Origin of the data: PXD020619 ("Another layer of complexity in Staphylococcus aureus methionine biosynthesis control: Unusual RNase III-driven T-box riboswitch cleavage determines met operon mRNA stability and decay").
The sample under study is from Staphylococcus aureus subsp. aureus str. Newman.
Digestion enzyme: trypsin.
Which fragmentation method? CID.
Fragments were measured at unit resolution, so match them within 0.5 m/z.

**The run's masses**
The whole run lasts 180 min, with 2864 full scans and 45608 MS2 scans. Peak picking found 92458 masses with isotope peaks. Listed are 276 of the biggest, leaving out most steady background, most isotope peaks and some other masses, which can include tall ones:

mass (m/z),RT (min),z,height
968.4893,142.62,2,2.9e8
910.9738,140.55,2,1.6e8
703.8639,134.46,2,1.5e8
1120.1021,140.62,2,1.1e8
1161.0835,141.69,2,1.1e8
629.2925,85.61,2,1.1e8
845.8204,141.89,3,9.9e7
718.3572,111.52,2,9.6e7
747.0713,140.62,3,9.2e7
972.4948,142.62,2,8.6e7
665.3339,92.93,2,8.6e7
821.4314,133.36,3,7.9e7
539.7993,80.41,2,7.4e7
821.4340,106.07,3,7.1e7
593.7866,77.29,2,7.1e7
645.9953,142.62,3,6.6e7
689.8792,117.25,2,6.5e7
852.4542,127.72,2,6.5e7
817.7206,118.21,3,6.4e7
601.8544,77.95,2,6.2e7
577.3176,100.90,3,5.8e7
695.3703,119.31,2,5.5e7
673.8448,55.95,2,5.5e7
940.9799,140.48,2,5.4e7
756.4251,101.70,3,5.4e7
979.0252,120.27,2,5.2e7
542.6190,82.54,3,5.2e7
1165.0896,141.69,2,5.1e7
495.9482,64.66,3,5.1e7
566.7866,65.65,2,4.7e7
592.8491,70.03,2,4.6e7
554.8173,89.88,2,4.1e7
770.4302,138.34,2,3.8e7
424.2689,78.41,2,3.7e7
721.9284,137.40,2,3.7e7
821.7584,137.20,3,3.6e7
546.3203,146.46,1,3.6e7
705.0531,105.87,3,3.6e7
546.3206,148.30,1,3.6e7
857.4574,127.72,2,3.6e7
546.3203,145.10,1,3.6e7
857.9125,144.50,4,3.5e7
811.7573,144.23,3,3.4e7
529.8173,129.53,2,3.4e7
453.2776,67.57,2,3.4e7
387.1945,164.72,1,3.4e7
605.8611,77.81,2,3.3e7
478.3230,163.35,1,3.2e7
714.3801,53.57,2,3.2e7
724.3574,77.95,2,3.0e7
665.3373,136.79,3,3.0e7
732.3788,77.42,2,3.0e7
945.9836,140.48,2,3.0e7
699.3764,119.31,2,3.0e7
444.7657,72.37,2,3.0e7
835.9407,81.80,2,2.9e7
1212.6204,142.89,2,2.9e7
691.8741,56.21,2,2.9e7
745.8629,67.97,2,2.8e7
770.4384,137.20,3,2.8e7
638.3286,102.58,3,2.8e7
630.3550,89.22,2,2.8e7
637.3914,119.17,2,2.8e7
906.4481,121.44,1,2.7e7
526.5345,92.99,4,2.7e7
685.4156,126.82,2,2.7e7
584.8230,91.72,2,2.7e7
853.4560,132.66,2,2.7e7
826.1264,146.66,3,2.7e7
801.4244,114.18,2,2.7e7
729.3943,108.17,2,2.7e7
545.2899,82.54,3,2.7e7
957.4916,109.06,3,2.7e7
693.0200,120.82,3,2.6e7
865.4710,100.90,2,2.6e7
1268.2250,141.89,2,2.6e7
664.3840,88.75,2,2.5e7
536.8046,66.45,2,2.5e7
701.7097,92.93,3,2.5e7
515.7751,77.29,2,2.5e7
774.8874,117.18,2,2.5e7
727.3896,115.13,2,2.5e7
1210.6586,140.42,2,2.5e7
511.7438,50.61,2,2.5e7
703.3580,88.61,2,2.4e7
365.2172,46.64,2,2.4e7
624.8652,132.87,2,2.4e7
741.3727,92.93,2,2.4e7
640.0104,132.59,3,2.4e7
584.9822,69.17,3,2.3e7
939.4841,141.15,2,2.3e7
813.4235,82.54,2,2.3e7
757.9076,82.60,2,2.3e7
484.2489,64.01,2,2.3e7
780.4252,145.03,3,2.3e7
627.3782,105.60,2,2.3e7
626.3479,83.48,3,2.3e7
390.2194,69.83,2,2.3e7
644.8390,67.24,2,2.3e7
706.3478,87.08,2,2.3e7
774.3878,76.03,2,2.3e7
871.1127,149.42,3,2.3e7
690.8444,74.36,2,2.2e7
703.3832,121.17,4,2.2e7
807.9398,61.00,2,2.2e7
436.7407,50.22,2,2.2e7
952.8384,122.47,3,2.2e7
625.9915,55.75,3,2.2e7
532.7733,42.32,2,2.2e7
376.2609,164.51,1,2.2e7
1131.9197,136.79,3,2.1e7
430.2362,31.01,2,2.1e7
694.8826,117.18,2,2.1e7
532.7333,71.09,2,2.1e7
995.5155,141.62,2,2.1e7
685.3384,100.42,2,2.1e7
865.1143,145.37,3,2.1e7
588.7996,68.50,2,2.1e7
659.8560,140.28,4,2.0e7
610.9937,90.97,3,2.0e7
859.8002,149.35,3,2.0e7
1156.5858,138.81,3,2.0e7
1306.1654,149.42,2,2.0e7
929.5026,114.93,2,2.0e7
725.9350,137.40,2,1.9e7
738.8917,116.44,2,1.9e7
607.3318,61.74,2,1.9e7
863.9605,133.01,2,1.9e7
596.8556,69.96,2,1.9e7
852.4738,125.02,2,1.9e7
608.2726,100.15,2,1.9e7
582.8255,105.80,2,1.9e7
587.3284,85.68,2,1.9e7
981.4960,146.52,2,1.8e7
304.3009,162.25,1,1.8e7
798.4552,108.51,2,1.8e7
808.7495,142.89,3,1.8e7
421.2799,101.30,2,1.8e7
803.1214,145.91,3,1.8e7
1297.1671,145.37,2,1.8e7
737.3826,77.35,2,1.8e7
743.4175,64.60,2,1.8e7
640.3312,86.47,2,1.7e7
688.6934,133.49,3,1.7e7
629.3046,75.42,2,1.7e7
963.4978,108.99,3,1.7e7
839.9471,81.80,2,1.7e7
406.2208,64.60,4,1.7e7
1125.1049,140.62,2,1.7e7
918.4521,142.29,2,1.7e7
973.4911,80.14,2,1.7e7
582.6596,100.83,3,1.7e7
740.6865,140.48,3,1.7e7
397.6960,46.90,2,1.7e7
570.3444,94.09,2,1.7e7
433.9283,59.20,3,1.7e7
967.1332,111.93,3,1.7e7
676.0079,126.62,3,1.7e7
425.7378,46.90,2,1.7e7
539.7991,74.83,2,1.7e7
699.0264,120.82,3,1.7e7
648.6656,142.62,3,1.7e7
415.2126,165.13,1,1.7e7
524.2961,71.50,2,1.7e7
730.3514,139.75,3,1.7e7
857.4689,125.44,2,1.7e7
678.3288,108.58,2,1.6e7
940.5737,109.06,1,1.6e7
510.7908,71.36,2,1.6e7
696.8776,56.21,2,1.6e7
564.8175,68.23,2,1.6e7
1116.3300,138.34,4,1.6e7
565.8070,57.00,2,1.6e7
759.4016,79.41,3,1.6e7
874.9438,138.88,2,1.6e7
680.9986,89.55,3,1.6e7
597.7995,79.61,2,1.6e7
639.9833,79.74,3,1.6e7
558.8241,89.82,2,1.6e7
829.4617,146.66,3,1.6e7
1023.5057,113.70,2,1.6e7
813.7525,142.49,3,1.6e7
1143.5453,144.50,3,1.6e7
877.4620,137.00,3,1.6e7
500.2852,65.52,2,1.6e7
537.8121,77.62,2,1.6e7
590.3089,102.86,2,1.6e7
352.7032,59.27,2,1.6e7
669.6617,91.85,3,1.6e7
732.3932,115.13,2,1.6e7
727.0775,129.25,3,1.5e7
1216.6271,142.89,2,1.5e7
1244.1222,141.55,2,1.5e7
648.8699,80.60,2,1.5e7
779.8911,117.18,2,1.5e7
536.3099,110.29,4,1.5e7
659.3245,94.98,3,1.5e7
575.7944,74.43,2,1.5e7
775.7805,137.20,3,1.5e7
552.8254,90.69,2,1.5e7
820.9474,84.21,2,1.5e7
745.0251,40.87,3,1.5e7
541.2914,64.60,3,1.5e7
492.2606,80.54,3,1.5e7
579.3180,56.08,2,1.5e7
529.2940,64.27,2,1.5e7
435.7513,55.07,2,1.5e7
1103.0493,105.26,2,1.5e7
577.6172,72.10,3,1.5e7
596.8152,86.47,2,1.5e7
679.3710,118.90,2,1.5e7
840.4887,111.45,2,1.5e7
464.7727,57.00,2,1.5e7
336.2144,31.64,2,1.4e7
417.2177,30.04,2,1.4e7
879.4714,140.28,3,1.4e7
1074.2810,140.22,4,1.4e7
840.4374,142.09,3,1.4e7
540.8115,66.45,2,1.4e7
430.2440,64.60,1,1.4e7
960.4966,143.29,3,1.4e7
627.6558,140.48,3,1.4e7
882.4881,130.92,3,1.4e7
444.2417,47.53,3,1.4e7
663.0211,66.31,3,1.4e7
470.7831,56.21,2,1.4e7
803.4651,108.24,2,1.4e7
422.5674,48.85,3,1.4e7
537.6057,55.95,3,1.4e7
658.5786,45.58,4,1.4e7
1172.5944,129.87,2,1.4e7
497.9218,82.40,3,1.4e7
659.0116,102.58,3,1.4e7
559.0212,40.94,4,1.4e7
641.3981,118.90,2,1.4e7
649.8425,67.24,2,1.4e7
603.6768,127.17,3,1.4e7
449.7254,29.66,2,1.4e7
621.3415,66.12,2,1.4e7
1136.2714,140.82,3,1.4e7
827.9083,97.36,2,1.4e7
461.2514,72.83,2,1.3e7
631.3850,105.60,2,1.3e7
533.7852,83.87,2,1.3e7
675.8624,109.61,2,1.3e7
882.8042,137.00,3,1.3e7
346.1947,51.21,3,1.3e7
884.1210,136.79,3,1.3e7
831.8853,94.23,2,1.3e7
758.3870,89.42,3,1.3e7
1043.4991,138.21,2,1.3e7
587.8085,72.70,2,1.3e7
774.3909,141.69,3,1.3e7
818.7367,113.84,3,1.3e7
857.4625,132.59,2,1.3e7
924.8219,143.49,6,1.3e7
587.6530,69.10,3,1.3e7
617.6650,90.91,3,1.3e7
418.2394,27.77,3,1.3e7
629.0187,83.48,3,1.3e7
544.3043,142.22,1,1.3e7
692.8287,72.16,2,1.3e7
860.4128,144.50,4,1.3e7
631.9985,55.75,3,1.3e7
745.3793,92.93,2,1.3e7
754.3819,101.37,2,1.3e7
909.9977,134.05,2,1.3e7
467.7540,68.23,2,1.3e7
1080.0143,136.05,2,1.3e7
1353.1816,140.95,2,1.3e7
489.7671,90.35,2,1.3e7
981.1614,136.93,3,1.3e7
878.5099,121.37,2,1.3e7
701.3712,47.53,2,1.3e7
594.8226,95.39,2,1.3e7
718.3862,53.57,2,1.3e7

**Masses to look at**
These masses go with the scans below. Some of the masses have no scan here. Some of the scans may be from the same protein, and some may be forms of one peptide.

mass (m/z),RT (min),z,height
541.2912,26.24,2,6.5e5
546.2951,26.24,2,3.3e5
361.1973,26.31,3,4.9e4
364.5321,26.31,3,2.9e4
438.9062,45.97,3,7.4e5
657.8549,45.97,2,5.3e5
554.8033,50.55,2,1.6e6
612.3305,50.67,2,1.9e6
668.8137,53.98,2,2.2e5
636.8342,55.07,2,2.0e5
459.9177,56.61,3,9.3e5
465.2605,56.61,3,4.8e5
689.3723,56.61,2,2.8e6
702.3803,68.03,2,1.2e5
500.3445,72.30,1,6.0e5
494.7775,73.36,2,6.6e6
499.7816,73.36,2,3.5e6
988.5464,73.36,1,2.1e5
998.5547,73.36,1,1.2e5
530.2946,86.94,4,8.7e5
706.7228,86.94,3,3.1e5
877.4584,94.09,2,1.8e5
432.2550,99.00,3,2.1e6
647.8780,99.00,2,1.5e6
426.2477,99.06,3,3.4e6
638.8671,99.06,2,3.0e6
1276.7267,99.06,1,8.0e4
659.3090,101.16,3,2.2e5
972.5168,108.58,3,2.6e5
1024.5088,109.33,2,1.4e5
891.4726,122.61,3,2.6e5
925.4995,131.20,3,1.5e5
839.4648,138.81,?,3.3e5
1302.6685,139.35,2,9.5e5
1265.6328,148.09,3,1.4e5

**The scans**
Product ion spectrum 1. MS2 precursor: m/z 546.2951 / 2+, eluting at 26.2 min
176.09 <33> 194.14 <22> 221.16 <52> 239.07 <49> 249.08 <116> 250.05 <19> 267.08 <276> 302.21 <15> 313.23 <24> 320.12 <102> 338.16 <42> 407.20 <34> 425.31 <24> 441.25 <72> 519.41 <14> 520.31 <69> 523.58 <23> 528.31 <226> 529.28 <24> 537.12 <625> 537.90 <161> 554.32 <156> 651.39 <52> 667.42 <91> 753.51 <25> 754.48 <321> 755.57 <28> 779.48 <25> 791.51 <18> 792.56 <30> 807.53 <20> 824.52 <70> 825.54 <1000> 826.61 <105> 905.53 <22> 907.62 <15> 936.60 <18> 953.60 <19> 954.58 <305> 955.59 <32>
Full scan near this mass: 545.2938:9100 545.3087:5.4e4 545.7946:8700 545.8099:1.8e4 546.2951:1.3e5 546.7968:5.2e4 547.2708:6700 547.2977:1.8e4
Putative peptide: HEASIIQQR(+10.01) [0.99]
Protein: Translation initiation factor IF-2 (infB, A6QGG8)
Identified fragments: 313.23 (y2) | 441.25 (y3) | 554.32 (y4) | 667.42 (y5) | 754.48 (y6) | 825.54 (y7) | 954.58 (y8) | 267.08 (b2) | 338.16 (b3) | 425.31 (b4) | 651.39 (b6) | 779.48 (b7) | 807.53 (y7-18) | 936.60 (y8-18) | 249.08 (b2-18) | 320.12 (b3-18) | 407.20 (b4-18) | 520.31 (b5-18) | 239.07 (a2) | 537.12 (p-18^2) | 755.57 (y6 M+1) | 826.61 (y7 M+1) | 955.59 (y8 M+1)

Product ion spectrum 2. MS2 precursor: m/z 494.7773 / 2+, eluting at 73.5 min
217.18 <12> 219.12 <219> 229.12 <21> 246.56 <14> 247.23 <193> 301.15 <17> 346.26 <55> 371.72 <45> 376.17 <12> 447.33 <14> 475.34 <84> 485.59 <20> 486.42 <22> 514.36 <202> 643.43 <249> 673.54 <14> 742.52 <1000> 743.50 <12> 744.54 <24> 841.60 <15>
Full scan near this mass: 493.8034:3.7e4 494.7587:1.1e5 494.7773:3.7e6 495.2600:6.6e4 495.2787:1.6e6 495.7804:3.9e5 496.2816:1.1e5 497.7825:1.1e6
Putative peptide: FVVEPLER [0.99]
Protein: DNA-directed RNA polymerase subunit alpha (rpoA, A6QJ66)
Identified fragments: 514.36 (y4) | 643.43 (y5) | 742.52 (y6) | 371.72 (y6^2) | 247.23 (b2) | 346.26 (b3) | 475.34 (b4) | 229.12 (b2-18) | 219.12 (a2) | 743.50 (y6 M+1)

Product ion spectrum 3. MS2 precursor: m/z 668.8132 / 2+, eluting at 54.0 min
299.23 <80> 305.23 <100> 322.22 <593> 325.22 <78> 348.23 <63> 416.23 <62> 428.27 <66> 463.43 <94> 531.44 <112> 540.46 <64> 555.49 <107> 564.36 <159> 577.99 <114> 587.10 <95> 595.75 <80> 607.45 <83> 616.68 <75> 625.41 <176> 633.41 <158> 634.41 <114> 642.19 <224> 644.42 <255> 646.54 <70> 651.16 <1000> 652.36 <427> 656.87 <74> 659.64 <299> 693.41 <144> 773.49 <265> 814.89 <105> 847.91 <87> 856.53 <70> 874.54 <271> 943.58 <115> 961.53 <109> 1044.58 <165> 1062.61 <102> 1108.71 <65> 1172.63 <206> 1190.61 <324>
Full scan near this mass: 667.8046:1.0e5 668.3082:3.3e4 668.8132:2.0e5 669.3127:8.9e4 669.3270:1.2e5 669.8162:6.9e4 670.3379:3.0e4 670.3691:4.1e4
Putative peptide: MYHVIETSTQQ [0.99]
Protein: Activator of Hsp90 ATPase homologue 1/2-like C-terminal domain-containing protein (NWMN_2226, A0A0H3KIF7)
Identified fragments: 463.43 (y4) | 564.36 (y5) | 693.41 (y6) | 531.44 (b4) | 644.42 (b5) | 773.49 (b6) | 874.54 (b7) | 961.53 (b8) | 1062.61 (b9) | 1190.61 (b10) | 856.53 (b7-18) | 943.58 (b8-18) | 1044.58 (b9-18) | 1172.63 (b10-18)

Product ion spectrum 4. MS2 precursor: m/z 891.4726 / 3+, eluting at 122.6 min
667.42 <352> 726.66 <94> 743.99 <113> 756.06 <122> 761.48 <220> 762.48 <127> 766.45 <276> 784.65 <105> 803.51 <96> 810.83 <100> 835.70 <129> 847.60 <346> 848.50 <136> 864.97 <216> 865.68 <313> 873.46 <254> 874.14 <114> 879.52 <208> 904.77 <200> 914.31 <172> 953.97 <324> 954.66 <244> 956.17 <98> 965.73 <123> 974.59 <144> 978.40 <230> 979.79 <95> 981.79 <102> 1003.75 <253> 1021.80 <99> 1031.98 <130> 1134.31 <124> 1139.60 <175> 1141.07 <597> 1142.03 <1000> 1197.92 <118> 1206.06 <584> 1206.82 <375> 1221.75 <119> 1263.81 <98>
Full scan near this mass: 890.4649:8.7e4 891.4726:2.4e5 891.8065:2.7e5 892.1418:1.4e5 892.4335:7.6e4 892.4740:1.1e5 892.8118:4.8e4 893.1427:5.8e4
Putative peptide: GPSASLLVQNGTLNVGDAIVVGNTYGR [0.60]
Protein: Translation initiation factor IF-2 (infB, A6QGG8), if the peptide is right
Identified fragments: 667.42 (y6) | 766.45 (y7) | 865.68 (y8) | 978.40 (y9) | 1221.75 (y12) | 974.59 (y19^2) | 726.66 (b15^2) | 904.77 (b19^2) | 953.97 (b20^2) | 1003.75 (b21^2) | 1139.60 (b24^2) | 803.51 (b17-18^2)

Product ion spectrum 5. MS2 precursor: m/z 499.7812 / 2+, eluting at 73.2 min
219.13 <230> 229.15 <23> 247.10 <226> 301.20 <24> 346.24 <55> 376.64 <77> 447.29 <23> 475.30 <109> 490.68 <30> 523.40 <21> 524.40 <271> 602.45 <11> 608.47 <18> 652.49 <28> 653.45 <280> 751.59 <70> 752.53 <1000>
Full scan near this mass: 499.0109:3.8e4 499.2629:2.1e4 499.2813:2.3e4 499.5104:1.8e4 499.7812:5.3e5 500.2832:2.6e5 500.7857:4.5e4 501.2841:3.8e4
Relative to scan 2, this peptide measures about 10.01 Da heavier. Shared peaks include that scan's b2, b3 and b4. Shifted by that mass, divided by the ion's charge: scan 2's y4 to 524.40, y5 to 653.45, y6 to 752.53, y6^2 to 376.64.
Putative peptide: FVVEPLER(+10.01) [0.85]
Protein: DNA-directed RNA polymerase subunit alpha (rpoA, A6QJ66)
Identified fragments: 524.40 (y4) | 653.45 (y5) | 752.53 (y6) | 376.64 (y6^2) | 247.10 (b2) | 346.24 (b3) | 475.30 (b4) | 229.15 (b2-18) | 219.13 (a2) | 447.29 (a4)

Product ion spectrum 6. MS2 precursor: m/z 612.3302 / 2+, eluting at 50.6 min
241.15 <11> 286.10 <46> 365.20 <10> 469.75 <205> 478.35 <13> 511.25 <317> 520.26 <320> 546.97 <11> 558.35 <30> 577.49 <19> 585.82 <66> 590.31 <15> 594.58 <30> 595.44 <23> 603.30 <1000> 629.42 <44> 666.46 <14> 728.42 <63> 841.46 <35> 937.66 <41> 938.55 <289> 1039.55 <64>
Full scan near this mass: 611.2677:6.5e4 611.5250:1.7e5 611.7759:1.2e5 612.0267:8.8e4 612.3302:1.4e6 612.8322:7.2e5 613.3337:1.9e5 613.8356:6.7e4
Putative peptide: IATPIVAC(+57.02)NEK(+8.01) [0.99]
Protein: Type II NADH:quinone oxidoreductase (SAV0941, Q99VE0)
Identified fragments: 558.35 (y4) | 629.42 (y5) | 728.42 (y6) | 841.46 (y7) | 938.55 (y8) | 469.75 (y8^2) | 1039.55 (y9) | 520.26 (y9^2) | 286.10 (b3) | 595.44 (b6) | 666.46 (b7) | 511.25 (y9-18^2) | 478.35 (b5-18) | 577.49 (b6-18) | 603.30 (p-18^2)

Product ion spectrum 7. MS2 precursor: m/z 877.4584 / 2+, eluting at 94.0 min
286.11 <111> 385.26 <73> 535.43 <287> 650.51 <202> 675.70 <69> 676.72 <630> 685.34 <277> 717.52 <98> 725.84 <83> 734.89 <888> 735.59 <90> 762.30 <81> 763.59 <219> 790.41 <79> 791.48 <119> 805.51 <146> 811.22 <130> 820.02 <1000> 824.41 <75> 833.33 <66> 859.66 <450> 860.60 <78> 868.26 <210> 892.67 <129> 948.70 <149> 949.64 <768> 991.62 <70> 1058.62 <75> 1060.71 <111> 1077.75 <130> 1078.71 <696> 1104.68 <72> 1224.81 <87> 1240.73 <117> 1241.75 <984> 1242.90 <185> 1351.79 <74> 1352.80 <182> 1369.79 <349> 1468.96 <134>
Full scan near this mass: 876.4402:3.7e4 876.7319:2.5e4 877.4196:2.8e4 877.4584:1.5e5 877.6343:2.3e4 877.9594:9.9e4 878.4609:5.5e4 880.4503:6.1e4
Putative peptide: DGIVQYEGELDTLK(+8.01)R(+10.01) [0.99]
Protein: Translation initiation factor IF-2 (infB, A6QGG8)
Identified fragments: 535.43 (y4) | 650.51 (y5) | 763.59 (y6) | 892.67 (y7) | 949.64 (y8) | 1078.71 (y9) | 1241.75 (y10) | 1369.79 (y11) | 685.34 (y11^2) | 1468.96 (y12) | 734.89 (y12^2) | 791.48 (y13^2) | 820.02 (y14^2) | 286.11 (b3) | 385.26 (b4) | 805.51 (b7) | 991.62 (b9) | 1104.68 (b10) | 1060.71 (y9-18) | 1224.81 (y10-17) | 1351.79 (y11-18) | 1352.80 (y11-17) | 811.22 (y14-18^2) | 1242.90 (y10 M+1)

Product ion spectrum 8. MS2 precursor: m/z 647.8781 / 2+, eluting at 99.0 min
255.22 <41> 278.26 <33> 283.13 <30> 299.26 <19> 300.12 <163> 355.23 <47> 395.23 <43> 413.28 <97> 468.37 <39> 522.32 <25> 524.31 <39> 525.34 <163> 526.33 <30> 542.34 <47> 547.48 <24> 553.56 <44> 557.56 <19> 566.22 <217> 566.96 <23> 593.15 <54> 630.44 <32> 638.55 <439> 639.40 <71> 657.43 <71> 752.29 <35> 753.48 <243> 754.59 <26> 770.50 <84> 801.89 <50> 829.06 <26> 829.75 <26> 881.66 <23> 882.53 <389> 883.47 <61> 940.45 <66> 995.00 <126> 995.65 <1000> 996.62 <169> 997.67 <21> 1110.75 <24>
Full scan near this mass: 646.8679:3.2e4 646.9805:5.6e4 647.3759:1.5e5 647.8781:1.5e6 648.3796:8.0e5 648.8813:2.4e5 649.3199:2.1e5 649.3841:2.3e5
Putative peptide: YK(+8.01)LEDLGLGLR(+10.01) [0.99]
Protein: DNA-directed RNA polymerase subunit alpha (rpoA, A6QJ66)
Identified fragments: 355.23 (y3) | 468.37 (y4) | 638.55 (y6) | 753.48 (y7) | 882.53 (y8) | 995.65 (y9) | 566.22 (y10^2) | 300.12 (b2) | 413.28 (b3) | 542.34 (b4) | 657.43 (b5) | 770.50 (b6) | 940.45 (b8) | 1110.75 (b10) | 283.13 (b2-17) | 395.23 (b3-18) | 524.31 (b4-18) | 525.34 (y5 or b4-17) | 754.59 (y7 M+1) | 883.47 (y8 M+1) | 996.62 (y9 M+1)

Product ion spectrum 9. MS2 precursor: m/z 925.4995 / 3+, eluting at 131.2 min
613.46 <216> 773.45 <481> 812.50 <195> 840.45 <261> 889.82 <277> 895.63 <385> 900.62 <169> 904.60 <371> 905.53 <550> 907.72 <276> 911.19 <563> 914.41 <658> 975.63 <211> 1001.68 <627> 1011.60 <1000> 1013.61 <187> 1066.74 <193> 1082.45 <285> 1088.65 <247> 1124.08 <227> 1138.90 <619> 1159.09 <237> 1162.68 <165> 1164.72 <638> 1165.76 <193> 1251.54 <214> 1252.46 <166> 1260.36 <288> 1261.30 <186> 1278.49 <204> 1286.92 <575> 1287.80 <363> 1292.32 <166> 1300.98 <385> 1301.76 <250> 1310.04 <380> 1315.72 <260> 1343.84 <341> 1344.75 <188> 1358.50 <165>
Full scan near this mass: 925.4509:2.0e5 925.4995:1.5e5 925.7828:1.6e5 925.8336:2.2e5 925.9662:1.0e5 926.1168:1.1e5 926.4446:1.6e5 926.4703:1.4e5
Putative peptide: RVNELYEALLNVGC(+57.02)ITRPFPTGVR [0.99]
Protein: Histidinol-phosphate aminotransferase (hisC, A6QF32)
Identified fragments: 773.45 (y7) | 900.62 (y16^2) | 1082.45 (y19^2) | 1138.90 (y20^2) | 1260.36 (y22^2) | 1310.04 (y23^2) | 904.60 (b7) | 975.63 (b8) | 1088.65 (b9) | 1315.72 (b11) | 1001.68 (b17^2) | 1124.08 (b19^2) | 1300.98 (b23^2) | 1013.61 (y9-17) | 1251.54 (b22^2 or y22-18^2)

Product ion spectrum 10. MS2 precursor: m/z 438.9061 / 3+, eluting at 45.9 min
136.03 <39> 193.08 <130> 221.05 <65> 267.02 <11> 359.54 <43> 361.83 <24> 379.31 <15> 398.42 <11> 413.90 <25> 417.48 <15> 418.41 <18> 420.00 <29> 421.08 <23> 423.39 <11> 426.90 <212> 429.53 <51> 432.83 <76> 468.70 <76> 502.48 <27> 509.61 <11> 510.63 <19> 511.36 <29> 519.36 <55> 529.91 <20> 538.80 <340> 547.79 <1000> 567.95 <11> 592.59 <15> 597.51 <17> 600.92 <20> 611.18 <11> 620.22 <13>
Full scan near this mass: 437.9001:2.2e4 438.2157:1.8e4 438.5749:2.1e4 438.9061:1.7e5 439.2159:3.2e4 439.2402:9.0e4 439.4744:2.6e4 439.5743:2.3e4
Putative peptide: GYGTTLGNSLR(+10.01)R(+10.01) [0.90]
Protein: DNA-directed RNA polymerase subunit alpha (rpoA, A6QJ66)
Identified fragments: 361.83 (y6^2) | 468.70 (y8^2) | 519.36 (y9^2) | 547.79 (y10^2) | 420.00 (y11^3) | 221.05 (b2) | 538.80 (y10-18^2) | 193.08 (a2) | 136.03 (imm(Y))

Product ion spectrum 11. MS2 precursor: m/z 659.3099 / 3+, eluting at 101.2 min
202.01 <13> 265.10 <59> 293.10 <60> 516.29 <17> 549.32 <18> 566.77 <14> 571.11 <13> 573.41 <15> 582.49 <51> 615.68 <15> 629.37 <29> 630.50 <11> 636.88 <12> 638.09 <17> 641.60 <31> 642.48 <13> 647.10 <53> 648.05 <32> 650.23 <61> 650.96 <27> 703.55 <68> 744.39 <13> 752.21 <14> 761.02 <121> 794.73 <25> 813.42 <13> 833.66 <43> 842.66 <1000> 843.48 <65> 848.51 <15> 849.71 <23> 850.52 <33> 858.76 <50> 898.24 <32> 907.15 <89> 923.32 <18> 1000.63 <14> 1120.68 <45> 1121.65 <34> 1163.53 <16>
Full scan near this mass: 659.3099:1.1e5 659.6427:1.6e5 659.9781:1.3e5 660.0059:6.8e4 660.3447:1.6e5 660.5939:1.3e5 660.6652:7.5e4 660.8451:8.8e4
Putative peptide: YEYDLEYGTNVLTMHK [0.99]
Protein: Adenine phosphoribosyltransferase (apt, A6QHH7)
Identified fragments: 629.37 (y5) | 1000.63 (y9) | 582.49 (y10^2) | 647.10 (y11^2) | 703.55 (y12^2) | 761.02 (y13^2) | 907.15 (y15^2) | 293.10 (b2) | 833.66 (y14-18^2) | 265.10 (a2) | 842.66 (y14^2 or y7) | 630.50 (y5 M+1)

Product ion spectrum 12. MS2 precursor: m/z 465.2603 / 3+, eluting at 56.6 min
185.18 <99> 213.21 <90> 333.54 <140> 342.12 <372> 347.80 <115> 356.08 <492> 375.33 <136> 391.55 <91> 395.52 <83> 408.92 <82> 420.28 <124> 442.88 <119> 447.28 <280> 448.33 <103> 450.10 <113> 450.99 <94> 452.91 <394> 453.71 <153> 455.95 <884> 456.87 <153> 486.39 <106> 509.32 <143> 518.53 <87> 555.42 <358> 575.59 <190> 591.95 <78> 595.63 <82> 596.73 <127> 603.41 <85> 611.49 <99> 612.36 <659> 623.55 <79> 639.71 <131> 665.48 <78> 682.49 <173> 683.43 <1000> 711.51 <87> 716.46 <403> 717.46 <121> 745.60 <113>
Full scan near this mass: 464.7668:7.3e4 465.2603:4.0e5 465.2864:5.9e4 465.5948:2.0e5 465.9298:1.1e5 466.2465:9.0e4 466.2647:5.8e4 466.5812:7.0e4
Putative peptide: DK(+8.01)VNFVQAEVTK(+8.01) [0.80]
Protein: Type II NADH:quinone oxidoreductase (SAV0941, Q99VE0), if the peptide is right
Identified fragments: 555.42 (y5) | 683.43 (y6) | 342.12 (y6^2) | 612.36 (b5) | 711.51 (b6) | 356.08 (b6^2) | 420.28 (b7^2) | 455.95 (b8^2) | 665.48 (y6-18) | 611.49 (b11-18^2)

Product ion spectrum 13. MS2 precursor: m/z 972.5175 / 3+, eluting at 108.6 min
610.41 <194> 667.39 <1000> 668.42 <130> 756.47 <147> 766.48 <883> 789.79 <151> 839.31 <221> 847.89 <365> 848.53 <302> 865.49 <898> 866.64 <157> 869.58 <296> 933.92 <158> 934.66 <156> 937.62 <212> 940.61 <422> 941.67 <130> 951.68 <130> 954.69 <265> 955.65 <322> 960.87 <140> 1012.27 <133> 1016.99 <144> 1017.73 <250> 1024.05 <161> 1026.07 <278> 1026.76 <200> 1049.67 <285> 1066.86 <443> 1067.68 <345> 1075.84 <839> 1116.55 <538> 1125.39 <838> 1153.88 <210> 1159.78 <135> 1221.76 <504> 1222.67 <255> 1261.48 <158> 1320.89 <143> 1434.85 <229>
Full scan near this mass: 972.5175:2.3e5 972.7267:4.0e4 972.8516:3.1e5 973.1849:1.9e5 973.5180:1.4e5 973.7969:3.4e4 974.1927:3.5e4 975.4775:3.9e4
Putative peptide: SRGPSASLLVQNGTLNVGDAIVVGNTYGR [0.90]
Protein: Translation initiation factor IF-2 (infB, A6QGG8)
Identified fragments: 610.41 (y5) | 667.39 (y6) | 766.48 (y7) | 865.49 (y8) | 1049.67 (y10) | 1221.76 (y12) | 1320.89 (y13) | 1434.85 (y14) | 1024.05 (y20^2) | 756.47 (b8) | 869.58 (b9) | 847.89 (b17^2) | 933.92 (b19^2) | 1026.07 (b21^2) | 1075.84 (b22^2) | 1125.39 (b23^2) | 1153.88 (b24^2) | 1261.48 (b26^2) | 951.68 (b10-17) | 1066.86 (b22-18^2) | 940.61 (a10) | 668.42 (y6 M+1) | 866.64 (y8 M+1) | 1222.67 (y12 M+1)

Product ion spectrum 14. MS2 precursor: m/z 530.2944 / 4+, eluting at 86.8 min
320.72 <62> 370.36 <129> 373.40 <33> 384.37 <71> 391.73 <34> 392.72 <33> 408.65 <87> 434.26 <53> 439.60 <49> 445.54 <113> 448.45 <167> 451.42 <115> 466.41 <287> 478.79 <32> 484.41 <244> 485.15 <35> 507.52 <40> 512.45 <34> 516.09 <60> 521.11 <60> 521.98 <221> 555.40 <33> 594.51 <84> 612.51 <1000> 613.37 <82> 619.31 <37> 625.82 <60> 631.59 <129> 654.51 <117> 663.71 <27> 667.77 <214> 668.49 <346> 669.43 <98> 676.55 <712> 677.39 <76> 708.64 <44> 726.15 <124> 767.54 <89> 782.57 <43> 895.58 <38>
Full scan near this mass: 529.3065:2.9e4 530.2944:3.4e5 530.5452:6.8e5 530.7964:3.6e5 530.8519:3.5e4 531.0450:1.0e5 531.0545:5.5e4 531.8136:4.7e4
Putative peptide: IIRDGIVQYEGELDTLKR [0.90]
Protein: Translation initiation factor IF-2 (infB, A6QGG8)
Identified fragments: 373.40 (y6^2) | 466.41 (y8^2) | 612.51 (y10^2) | 408.65 (y10^3) | 676.55 (y11^2) | 451.42 (y11^3) | 726.15 (y12^2) | 484.41 (y12^3) | 782.57 (y13^2) | 631.59 (y16^3) | 555.40 (b5) | 668.49 (b6) | 767.54 (b7) | 384.37 (b7^2) | 895.58 (b8) | 448.45 (b8^2) | 594.51 (b10^2) | 521.98 (y9-18^2 or y13^3) | 669.43 (b6 M+1)

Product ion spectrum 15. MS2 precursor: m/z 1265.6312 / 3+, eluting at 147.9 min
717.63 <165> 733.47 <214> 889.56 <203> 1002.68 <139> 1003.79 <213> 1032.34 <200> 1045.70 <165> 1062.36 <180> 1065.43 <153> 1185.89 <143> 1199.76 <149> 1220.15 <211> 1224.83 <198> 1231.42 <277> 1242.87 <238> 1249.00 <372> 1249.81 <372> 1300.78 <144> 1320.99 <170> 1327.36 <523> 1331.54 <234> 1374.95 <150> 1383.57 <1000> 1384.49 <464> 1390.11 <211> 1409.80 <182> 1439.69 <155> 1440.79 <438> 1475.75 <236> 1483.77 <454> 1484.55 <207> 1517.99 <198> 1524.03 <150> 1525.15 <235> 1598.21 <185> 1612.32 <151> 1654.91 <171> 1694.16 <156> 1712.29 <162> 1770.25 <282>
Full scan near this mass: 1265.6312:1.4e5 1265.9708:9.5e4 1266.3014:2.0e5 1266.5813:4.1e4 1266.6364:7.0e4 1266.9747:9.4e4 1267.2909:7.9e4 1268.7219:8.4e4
Putative peptide: EKDDNDLSILVGGAGFTGVEFLGELTDRIPELC(+57.02)SK [0.90]
Protein: Type II NADH:quinone oxidoreductase (SAV0941, Q99VE0)
Identified fragments: 733.47 (y6) | 1002.68 (y8) | 1517.99 (y13) | 1003.79 (y17^2) | 1032.34 (y18^2) | 1220.15 (y22^2) | 1249.00 (y23^2) | 1383.57 (y26^2) | 1439.69 (y27^2) | 1483.77 (y28^2) | 1065.43 (y30^3) | 1712.29 (y32^2) | 1242.87 (b11) | 1409.80 (b14-18) | 889.56 (y15^2 or a8)

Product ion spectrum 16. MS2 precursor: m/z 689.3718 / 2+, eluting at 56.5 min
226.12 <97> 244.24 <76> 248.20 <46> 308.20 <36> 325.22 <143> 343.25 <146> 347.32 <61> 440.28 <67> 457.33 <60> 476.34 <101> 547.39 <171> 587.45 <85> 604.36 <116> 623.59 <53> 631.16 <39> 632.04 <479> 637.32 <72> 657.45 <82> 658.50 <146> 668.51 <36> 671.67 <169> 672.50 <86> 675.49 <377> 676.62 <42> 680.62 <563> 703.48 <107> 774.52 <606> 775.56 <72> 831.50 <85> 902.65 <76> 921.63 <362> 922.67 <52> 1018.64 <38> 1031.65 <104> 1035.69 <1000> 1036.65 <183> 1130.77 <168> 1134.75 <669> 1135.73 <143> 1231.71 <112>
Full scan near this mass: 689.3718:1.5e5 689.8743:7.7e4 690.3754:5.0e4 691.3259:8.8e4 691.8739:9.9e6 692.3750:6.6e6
Putative peptide: DKVNFVQAEVTK [0.99]
Protein: Type II NADH:quinone oxidoreductase (SAV0941, Q99VE0)
Identified fragments: 248.20 (y2) | 347.32 (y3) | 476.34 (y4) | 547.39 (y5) | 675.49 (y6) | 774.52 (y7) | 921.63 (y8) | 1035.69 (y9) | 1134.75 (y10) | 632.04 (y11^2) | 244.24 (b2) | 343.25 (b3) | 457.33 (b4) | 604.36 (b5) | 703.48 (b6) | 831.50 (b7) | 902.65 (b8) | 1031.65 (b9) | 1130.77 (b10) | 1231.71 (b11) | 657.45 (y6-18) | 658.50 (y6-17) | 1018.64 (y9-17) | 226.12 (b2-18) | 325.22 (b3-18) | 440.28 (b4-17) | 587.45 (b5-17) | 680.62 (p-18^2) | 676.62 (y6 M+1) | 775.56 (y7 M+1) | 922.67 (y8 M+1) | 1036.65 (y9 M+1) | 1135.73 (y10 M+1)

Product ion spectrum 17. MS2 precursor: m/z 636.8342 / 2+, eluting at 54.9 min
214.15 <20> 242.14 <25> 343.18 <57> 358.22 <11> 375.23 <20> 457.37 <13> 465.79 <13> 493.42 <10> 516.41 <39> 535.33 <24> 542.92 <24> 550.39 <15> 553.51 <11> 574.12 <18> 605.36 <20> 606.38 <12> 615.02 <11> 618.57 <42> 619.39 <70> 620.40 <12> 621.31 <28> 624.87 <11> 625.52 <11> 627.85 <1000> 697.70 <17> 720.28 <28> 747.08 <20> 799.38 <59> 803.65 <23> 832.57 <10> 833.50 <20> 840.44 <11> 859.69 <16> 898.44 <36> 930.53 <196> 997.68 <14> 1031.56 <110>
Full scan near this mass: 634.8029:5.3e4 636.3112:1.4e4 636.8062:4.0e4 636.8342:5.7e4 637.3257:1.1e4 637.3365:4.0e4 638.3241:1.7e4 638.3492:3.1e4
Putative peptide: (+57.02)-IATPIVAC(+57.02)NEK [0.70]
Protein: Type II NADH:quinone oxidoreductase (SAV0941, Q99VE0), if the peptide is right
Identified fragments: 621.31 (y5) | 720.28 (y6) | 833.50 (y7) | 930.53 (y8) | 1031.56 (y9) | 516.41 (y9^2) | 242.14 (b2) | 343.18 (b3) | 542.92 (y10-18^2) | 535.33 (b5-18) | 214.15 (a2) | 627.85 (p-18^2)

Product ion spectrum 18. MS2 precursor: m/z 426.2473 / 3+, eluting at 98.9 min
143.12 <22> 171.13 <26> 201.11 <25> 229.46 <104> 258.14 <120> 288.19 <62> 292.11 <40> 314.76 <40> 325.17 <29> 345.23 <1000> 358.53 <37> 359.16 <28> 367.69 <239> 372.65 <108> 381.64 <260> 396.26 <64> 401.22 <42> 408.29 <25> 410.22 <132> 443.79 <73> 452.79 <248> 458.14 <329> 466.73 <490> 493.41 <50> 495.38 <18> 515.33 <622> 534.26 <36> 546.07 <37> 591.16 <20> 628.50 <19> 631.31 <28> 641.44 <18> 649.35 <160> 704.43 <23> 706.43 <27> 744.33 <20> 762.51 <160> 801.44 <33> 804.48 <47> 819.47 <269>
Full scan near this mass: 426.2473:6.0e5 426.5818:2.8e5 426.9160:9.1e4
Putative peptide: YKLEDLGLGLR [0.99]
Protein: DNA-directed RNA polymerase subunit alpha (rpoA, A6QJ66)
Identified fragments: 288.19 (y2) | 345.23 (y3) | 515.33 (y5) | 258.14 (y5^2) | 628.50 (y6) | 314.76 (y6^2) | 493.41 (y9^2) | 292.11 (b2) | 534.26 (b4) | 649.35 (b5) | 325.17 (b5^2) | 762.51 (b6) | 381.64 (b6^2) | 819.47 (b7) | 410.22 (b7^2) | 466.73 (b8^2) | 631.31 (b5-18) | 801.44 (b7-18) | 401.22 (b7-18^2) | 372.65 (y7^2 or b6-18^2) | 458.14 (y4 or b8-18^2)

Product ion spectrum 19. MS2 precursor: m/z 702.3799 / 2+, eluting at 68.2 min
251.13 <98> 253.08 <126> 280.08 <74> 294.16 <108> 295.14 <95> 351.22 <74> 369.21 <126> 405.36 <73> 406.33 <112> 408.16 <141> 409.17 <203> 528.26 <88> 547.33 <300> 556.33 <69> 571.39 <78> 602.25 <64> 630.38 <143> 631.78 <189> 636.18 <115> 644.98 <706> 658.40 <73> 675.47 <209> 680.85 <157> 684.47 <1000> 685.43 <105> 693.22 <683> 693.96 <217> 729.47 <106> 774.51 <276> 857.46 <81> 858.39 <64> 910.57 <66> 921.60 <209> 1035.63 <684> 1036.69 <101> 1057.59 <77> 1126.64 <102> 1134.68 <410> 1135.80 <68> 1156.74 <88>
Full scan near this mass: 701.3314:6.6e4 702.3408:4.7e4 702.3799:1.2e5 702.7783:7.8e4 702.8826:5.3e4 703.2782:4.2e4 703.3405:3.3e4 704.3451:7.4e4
Compared with scan 16, the neutral mass is about 26.02 Da heavier. Shared peaks include that scan's y5, y6, y7, y8, y9 and y10. Shifted by that mass: scan 16's b3 to 369.21, b5 to 630.38, b6 to 729.47, b7 to 857.46, b9 to 1057.59.
Putative peptide: (+26.02)-DKVNFVQAEVTK [0.85]
Protein: Type II NADH:quinone oxidoreductase (SAV0941, Q99VE0)
Identified fragments: 547.33 (y5) | 675.47 (y6) | 774.51 (y7) | 921.60 (y8) | 1035.63 (y9) | 1134.68 (y10) | 369.21 (b3) | 630.38 (b5) | 729.47 (b6) | 857.46 (b7) | 1057.59 (b9) | 1156.74 (b10) | 658.40 (y6-17) | 253.08 (b2-17) | 351.22 (b3-18) | 910.57 (b8-18) | 602.25 (a5) | 693.22 (p-18^2) | 1036.69 (y9 M+1) | 1135.80 (y10 M+1)

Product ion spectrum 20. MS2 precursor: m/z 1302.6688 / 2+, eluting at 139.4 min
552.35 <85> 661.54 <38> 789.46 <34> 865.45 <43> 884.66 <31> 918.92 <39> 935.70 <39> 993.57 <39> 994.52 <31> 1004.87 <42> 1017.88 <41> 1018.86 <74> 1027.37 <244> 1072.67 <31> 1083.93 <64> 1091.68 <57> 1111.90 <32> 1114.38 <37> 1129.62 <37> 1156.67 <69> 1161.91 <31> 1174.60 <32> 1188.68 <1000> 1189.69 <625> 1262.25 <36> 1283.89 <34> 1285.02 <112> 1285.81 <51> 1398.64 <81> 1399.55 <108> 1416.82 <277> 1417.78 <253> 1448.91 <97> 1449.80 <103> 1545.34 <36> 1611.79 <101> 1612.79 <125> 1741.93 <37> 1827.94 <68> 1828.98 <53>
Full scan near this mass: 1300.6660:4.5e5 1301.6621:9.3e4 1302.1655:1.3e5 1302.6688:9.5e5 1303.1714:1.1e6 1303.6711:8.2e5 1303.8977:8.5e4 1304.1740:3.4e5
Putative peptide: FYQLPQSEYFLPSQTNFIFVK(+8.01) [0.90]
Protein: Histidinol-phosphate aminotransferase (hisC, A6QF32)
Identified fragments: 661.54 (y5) | 1004.87 (y8) | 1091.68 (y9) | 1188.68 (y10) | 1448.91 (y12) | 1611.79 (y13) | 1827.94 (y15) | 1027.37 (y17^2) | 1083.93 (y18^2) | 552.35 (b4) | 993.57 (b8) | 1156.67 (b9) | 1416.82 (b11) | 1283.89 (y11-18) | 1398.64 (b11-18) | 1399.55 (b11-17) | 994.52 (b8 M+1) | 1189.69 (y10 M+1) | 1417.78 (b11 M+1) | 1449.80 (y12 M+1) | 1612.79 (y13 M+1) | 1828.98 (y15 M+1)

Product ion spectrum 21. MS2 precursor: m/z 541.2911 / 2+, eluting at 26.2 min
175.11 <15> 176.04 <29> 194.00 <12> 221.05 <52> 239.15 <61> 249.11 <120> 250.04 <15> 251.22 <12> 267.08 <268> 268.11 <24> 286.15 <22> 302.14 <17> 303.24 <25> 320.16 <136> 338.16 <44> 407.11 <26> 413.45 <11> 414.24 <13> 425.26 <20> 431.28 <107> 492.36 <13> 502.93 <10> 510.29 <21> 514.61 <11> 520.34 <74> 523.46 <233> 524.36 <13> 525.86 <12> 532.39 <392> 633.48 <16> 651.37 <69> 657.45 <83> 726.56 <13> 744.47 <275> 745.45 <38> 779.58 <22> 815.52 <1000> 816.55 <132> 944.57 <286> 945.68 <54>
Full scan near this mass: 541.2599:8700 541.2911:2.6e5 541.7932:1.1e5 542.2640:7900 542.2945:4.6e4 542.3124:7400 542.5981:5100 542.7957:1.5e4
Against scan 1, the neutral mass is about 10.01 Da lighter. The peaks in common include that scan's b2, b3, b4, b6 and b7. Shifted by that mass: scan 1's y2 to 303.24, y3 to 431.28, y5 to 657.45, y6 to 744.47, y7 to 815.52.
Putative peptide: HEASIIQQR [0.99]
Protein: Translation initiation factor IF-2 (infB, A6QGG8)
Identified fragments: 303.24 (y2) | 431.28 (y3) | 657.45 (y5) | 744.47 (y6) | 815.52 (y7) | 944.57 (y8) | 267.08 (b2) | 338.16 (b3) | 425.26 (b4) | 651.37 (b6) | 779.58 (b7) | 286.15 (y2-17) | 249.11 (b2-18) | 320.16 (b3-18) | 407.11 (b4-18) | 520.34 (b5-18) | 239.15 (a2) | 510.29 (a5) | 532.39 (p-18^2) | 745.45 (y6 M+1) | 816.55 (y7 M+1) | 945.68 (y8 M+1)

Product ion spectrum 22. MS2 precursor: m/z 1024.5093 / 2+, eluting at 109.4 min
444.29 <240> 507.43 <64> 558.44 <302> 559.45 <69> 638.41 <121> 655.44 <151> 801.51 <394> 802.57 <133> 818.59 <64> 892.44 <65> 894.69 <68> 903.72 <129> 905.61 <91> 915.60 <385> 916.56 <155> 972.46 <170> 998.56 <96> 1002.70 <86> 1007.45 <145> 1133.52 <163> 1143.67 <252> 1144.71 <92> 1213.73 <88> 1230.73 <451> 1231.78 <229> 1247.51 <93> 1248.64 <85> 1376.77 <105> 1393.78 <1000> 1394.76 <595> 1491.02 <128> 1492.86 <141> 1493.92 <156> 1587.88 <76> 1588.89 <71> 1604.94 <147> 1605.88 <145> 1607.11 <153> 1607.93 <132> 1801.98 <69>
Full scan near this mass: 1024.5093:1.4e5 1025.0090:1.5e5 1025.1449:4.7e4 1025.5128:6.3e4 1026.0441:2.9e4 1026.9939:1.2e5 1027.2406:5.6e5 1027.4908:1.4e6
Putative peptide: LEAQNVYSDINGWNPVTK [0.99]
Protein: Iron compound ABC transporter, iron compound-binding protein (NWMN_0581, A0A0H3K6J6)
Identified fragments: 444.29 (y4) | 558.44 (y5) | 801.51 (y7) | 915.60 (y8) | 1143.67 (y10) | 1230.73 (y11) | 1393.78 (y12) | 1492.86 (y13) | 903.72 (y16^2) | 655.44 (b6) | 818.59 (b7) | 905.61 (b8) | 1133.52 (b10) | 1604.94 (b14) | 1213.73 (y11-17) | 1376.77 (y12-17) | 894.69 (y16-18^2) | 638.41 (b6-17) | 1002.70 (b9-18) | 1587.88 (b14-17) | 559.45 (y5 M+1) | 802.57 (y7 M+1) | 916.56 (y8 M+1) | 1144.71 (y10 M+1) | 1231.78 (y11 M+1) | 1394.76 (y12 M+1) | 1493.92 (y13 M+1) | 1605.88 (b14 M+1)

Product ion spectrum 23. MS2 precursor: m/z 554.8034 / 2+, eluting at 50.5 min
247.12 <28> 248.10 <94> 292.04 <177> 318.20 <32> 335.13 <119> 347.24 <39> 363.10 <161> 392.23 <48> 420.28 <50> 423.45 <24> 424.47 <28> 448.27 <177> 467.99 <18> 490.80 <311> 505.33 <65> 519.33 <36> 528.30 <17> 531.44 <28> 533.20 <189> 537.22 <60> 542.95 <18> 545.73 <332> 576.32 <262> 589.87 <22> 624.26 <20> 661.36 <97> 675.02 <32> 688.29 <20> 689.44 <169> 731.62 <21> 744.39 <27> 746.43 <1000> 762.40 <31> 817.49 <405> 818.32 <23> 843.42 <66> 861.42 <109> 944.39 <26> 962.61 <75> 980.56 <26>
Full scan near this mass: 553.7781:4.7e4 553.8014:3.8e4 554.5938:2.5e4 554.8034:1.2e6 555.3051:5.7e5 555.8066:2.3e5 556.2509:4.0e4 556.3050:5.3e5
Putative peptide: AGYAGLQTVTK [0.99]
Protein: Type II NADH:quinone oxidoreductase (SAV0941, Q99VE0)
Identified fragments: 248.10 (y2) | 347.24 (y3) | 448.27 (y4) | 576.32 (y5) | 689.44 (y6) | 746.43 (y7) | 817.49 (y8) | 980.56 (y9) | 490.80 (y9^2) | 519.33 (y10^2) | 292.04 (b3) | 363.10 (b4) | 420.28 (b5) | 533.20 (b6) | 661.36 (b7) | 762.40 (b8) | 861.42 (b9) | 744.39 (b8-18) | 843.42 (b9-18) | 944.39 (b10-18) | 335.13 (a4) | 392.23 (a5) | 505.33 (a6) | 545.73 (p-18^2) | 818.32 (y8 M+1)

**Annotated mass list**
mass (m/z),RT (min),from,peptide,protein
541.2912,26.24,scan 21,HEASIIQQR,infB
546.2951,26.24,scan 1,HEASIIQQR(+10.01),infB
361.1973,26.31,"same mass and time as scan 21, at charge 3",HEASIIQQR,infB
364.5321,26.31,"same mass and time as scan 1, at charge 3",HEASIIQQR(+10.01),infB
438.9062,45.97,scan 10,GYGTTLGNSLR(+10.01)R(+10.01),rpoA
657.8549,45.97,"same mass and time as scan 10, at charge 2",GYGTTLGNSLR(+10.01)R(+10.01),rpoA
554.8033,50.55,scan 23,AGYAGLQTVTK,SAV0941
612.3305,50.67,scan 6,IATPIVAC(+57.02)NEK(+8.01),SAV0941
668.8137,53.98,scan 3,MYHVIETSTQQ,Activator of Hsp90 ATPase homologue 1/2-like C-terminal domain-containing protein (A0A0H3KIF7)
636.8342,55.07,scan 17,(+57.02)-IATPIVAC(+57.02)NEK (uncertain),"SAV0941, if the peptide is right"
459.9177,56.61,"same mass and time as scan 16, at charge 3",DKVNFVQAEVTK,SAV0941
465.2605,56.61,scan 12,DK(+8.01)VNFVQAEVTK(+8.01) (uncertain),"SAV0941, if the peptide is right"
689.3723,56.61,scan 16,DKVNFVQAEVTK,SAV0941
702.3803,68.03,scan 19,(+26.02)-DKVNFVQAEVTK,SAV0941
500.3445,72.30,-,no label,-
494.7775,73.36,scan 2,FVVEPLER,rpoA
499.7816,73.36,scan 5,FVVEPLER(+10.01),rpoA
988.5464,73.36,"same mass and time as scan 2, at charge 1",FVVEPLER,rpoA
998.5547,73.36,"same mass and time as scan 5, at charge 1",FVVEPLER(+10.01),rpoA
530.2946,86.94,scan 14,IIRDGIVQYEGELDTLKR,infB
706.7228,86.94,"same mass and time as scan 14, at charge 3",IIRDGIVQYEGELDTLKR,infB
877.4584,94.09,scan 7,DGIVQYEGELDTLK(+8.01)R(+10.01),infB
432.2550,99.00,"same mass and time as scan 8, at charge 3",YK(+8.01)LEDLGLGLR(+10.01),rpoA
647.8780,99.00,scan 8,YK(+8.01)LEDLGLGLR(+10.01),rpoA
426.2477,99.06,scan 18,YKLEDLGLGLR,rpoA
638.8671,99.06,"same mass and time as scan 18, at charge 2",YKLEDLGLGLR,rpoA
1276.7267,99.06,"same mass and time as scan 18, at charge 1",YKLEDLGLGLR,rpoA
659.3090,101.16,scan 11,YEYDLEYGTNVLTMHK,apt
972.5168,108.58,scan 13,SRGPSASLLVQNGTLNVGDAIVVGNTYGR,infB
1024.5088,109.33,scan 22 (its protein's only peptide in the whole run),LEAQNVYSDINGWNPVTK,"Iron compound ABC transporter, iron compound-binding protein (A0A0H3K6J6) (rests on one peptide)"
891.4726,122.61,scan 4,GPSASLLVQNGTLNVGDAIVVGNTYGR (uncertain),"infB, if the peptide is right"
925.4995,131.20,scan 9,RVNELYEALLNVGC(+57.02)ITRPFPTGVR,hisC
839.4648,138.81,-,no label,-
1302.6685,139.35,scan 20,FYQLPQSEYFLPSQTNFIFVK(+8.01),hisC
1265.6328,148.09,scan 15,EKDDNDLSILVGGAGFTGVEFLGELTDRIPELC(+57.02)SK,SAV0941

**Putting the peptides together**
- Scans 1, 7, 13, 14 and 21: 4 peptides of Translation initiation factor IF-2 (infB, A6QGG8). These scans cover residues 395-423, 476-484 and 648-665 of its 705 residues. Scan 4 may belong here too.
- Scans 2, 5, 8, 10 and 18: 3 peptides of DNA-directed RNA polymerase subunit alpha (rpoA, A6QJ66). These scans cover residues 23-42 and 301-311 of its 314 residues.
- Scans 6, 15, 16, 19 and 23: 4 peptides of Type II NADH:quinone oxidoreductase (SAV0941, Q99VE0). These scans cover residues 13-23, 74-85, 153-187 and 231-241 of its 402 residues. Scans 12 and 17 may belong here too.
- Scans 9 and 20: 2 peptides of Histidinol-phosphate aminotransferase (hisC, A6QF32). These scans cover residues 284-304 and 307-330 of its 352 residues.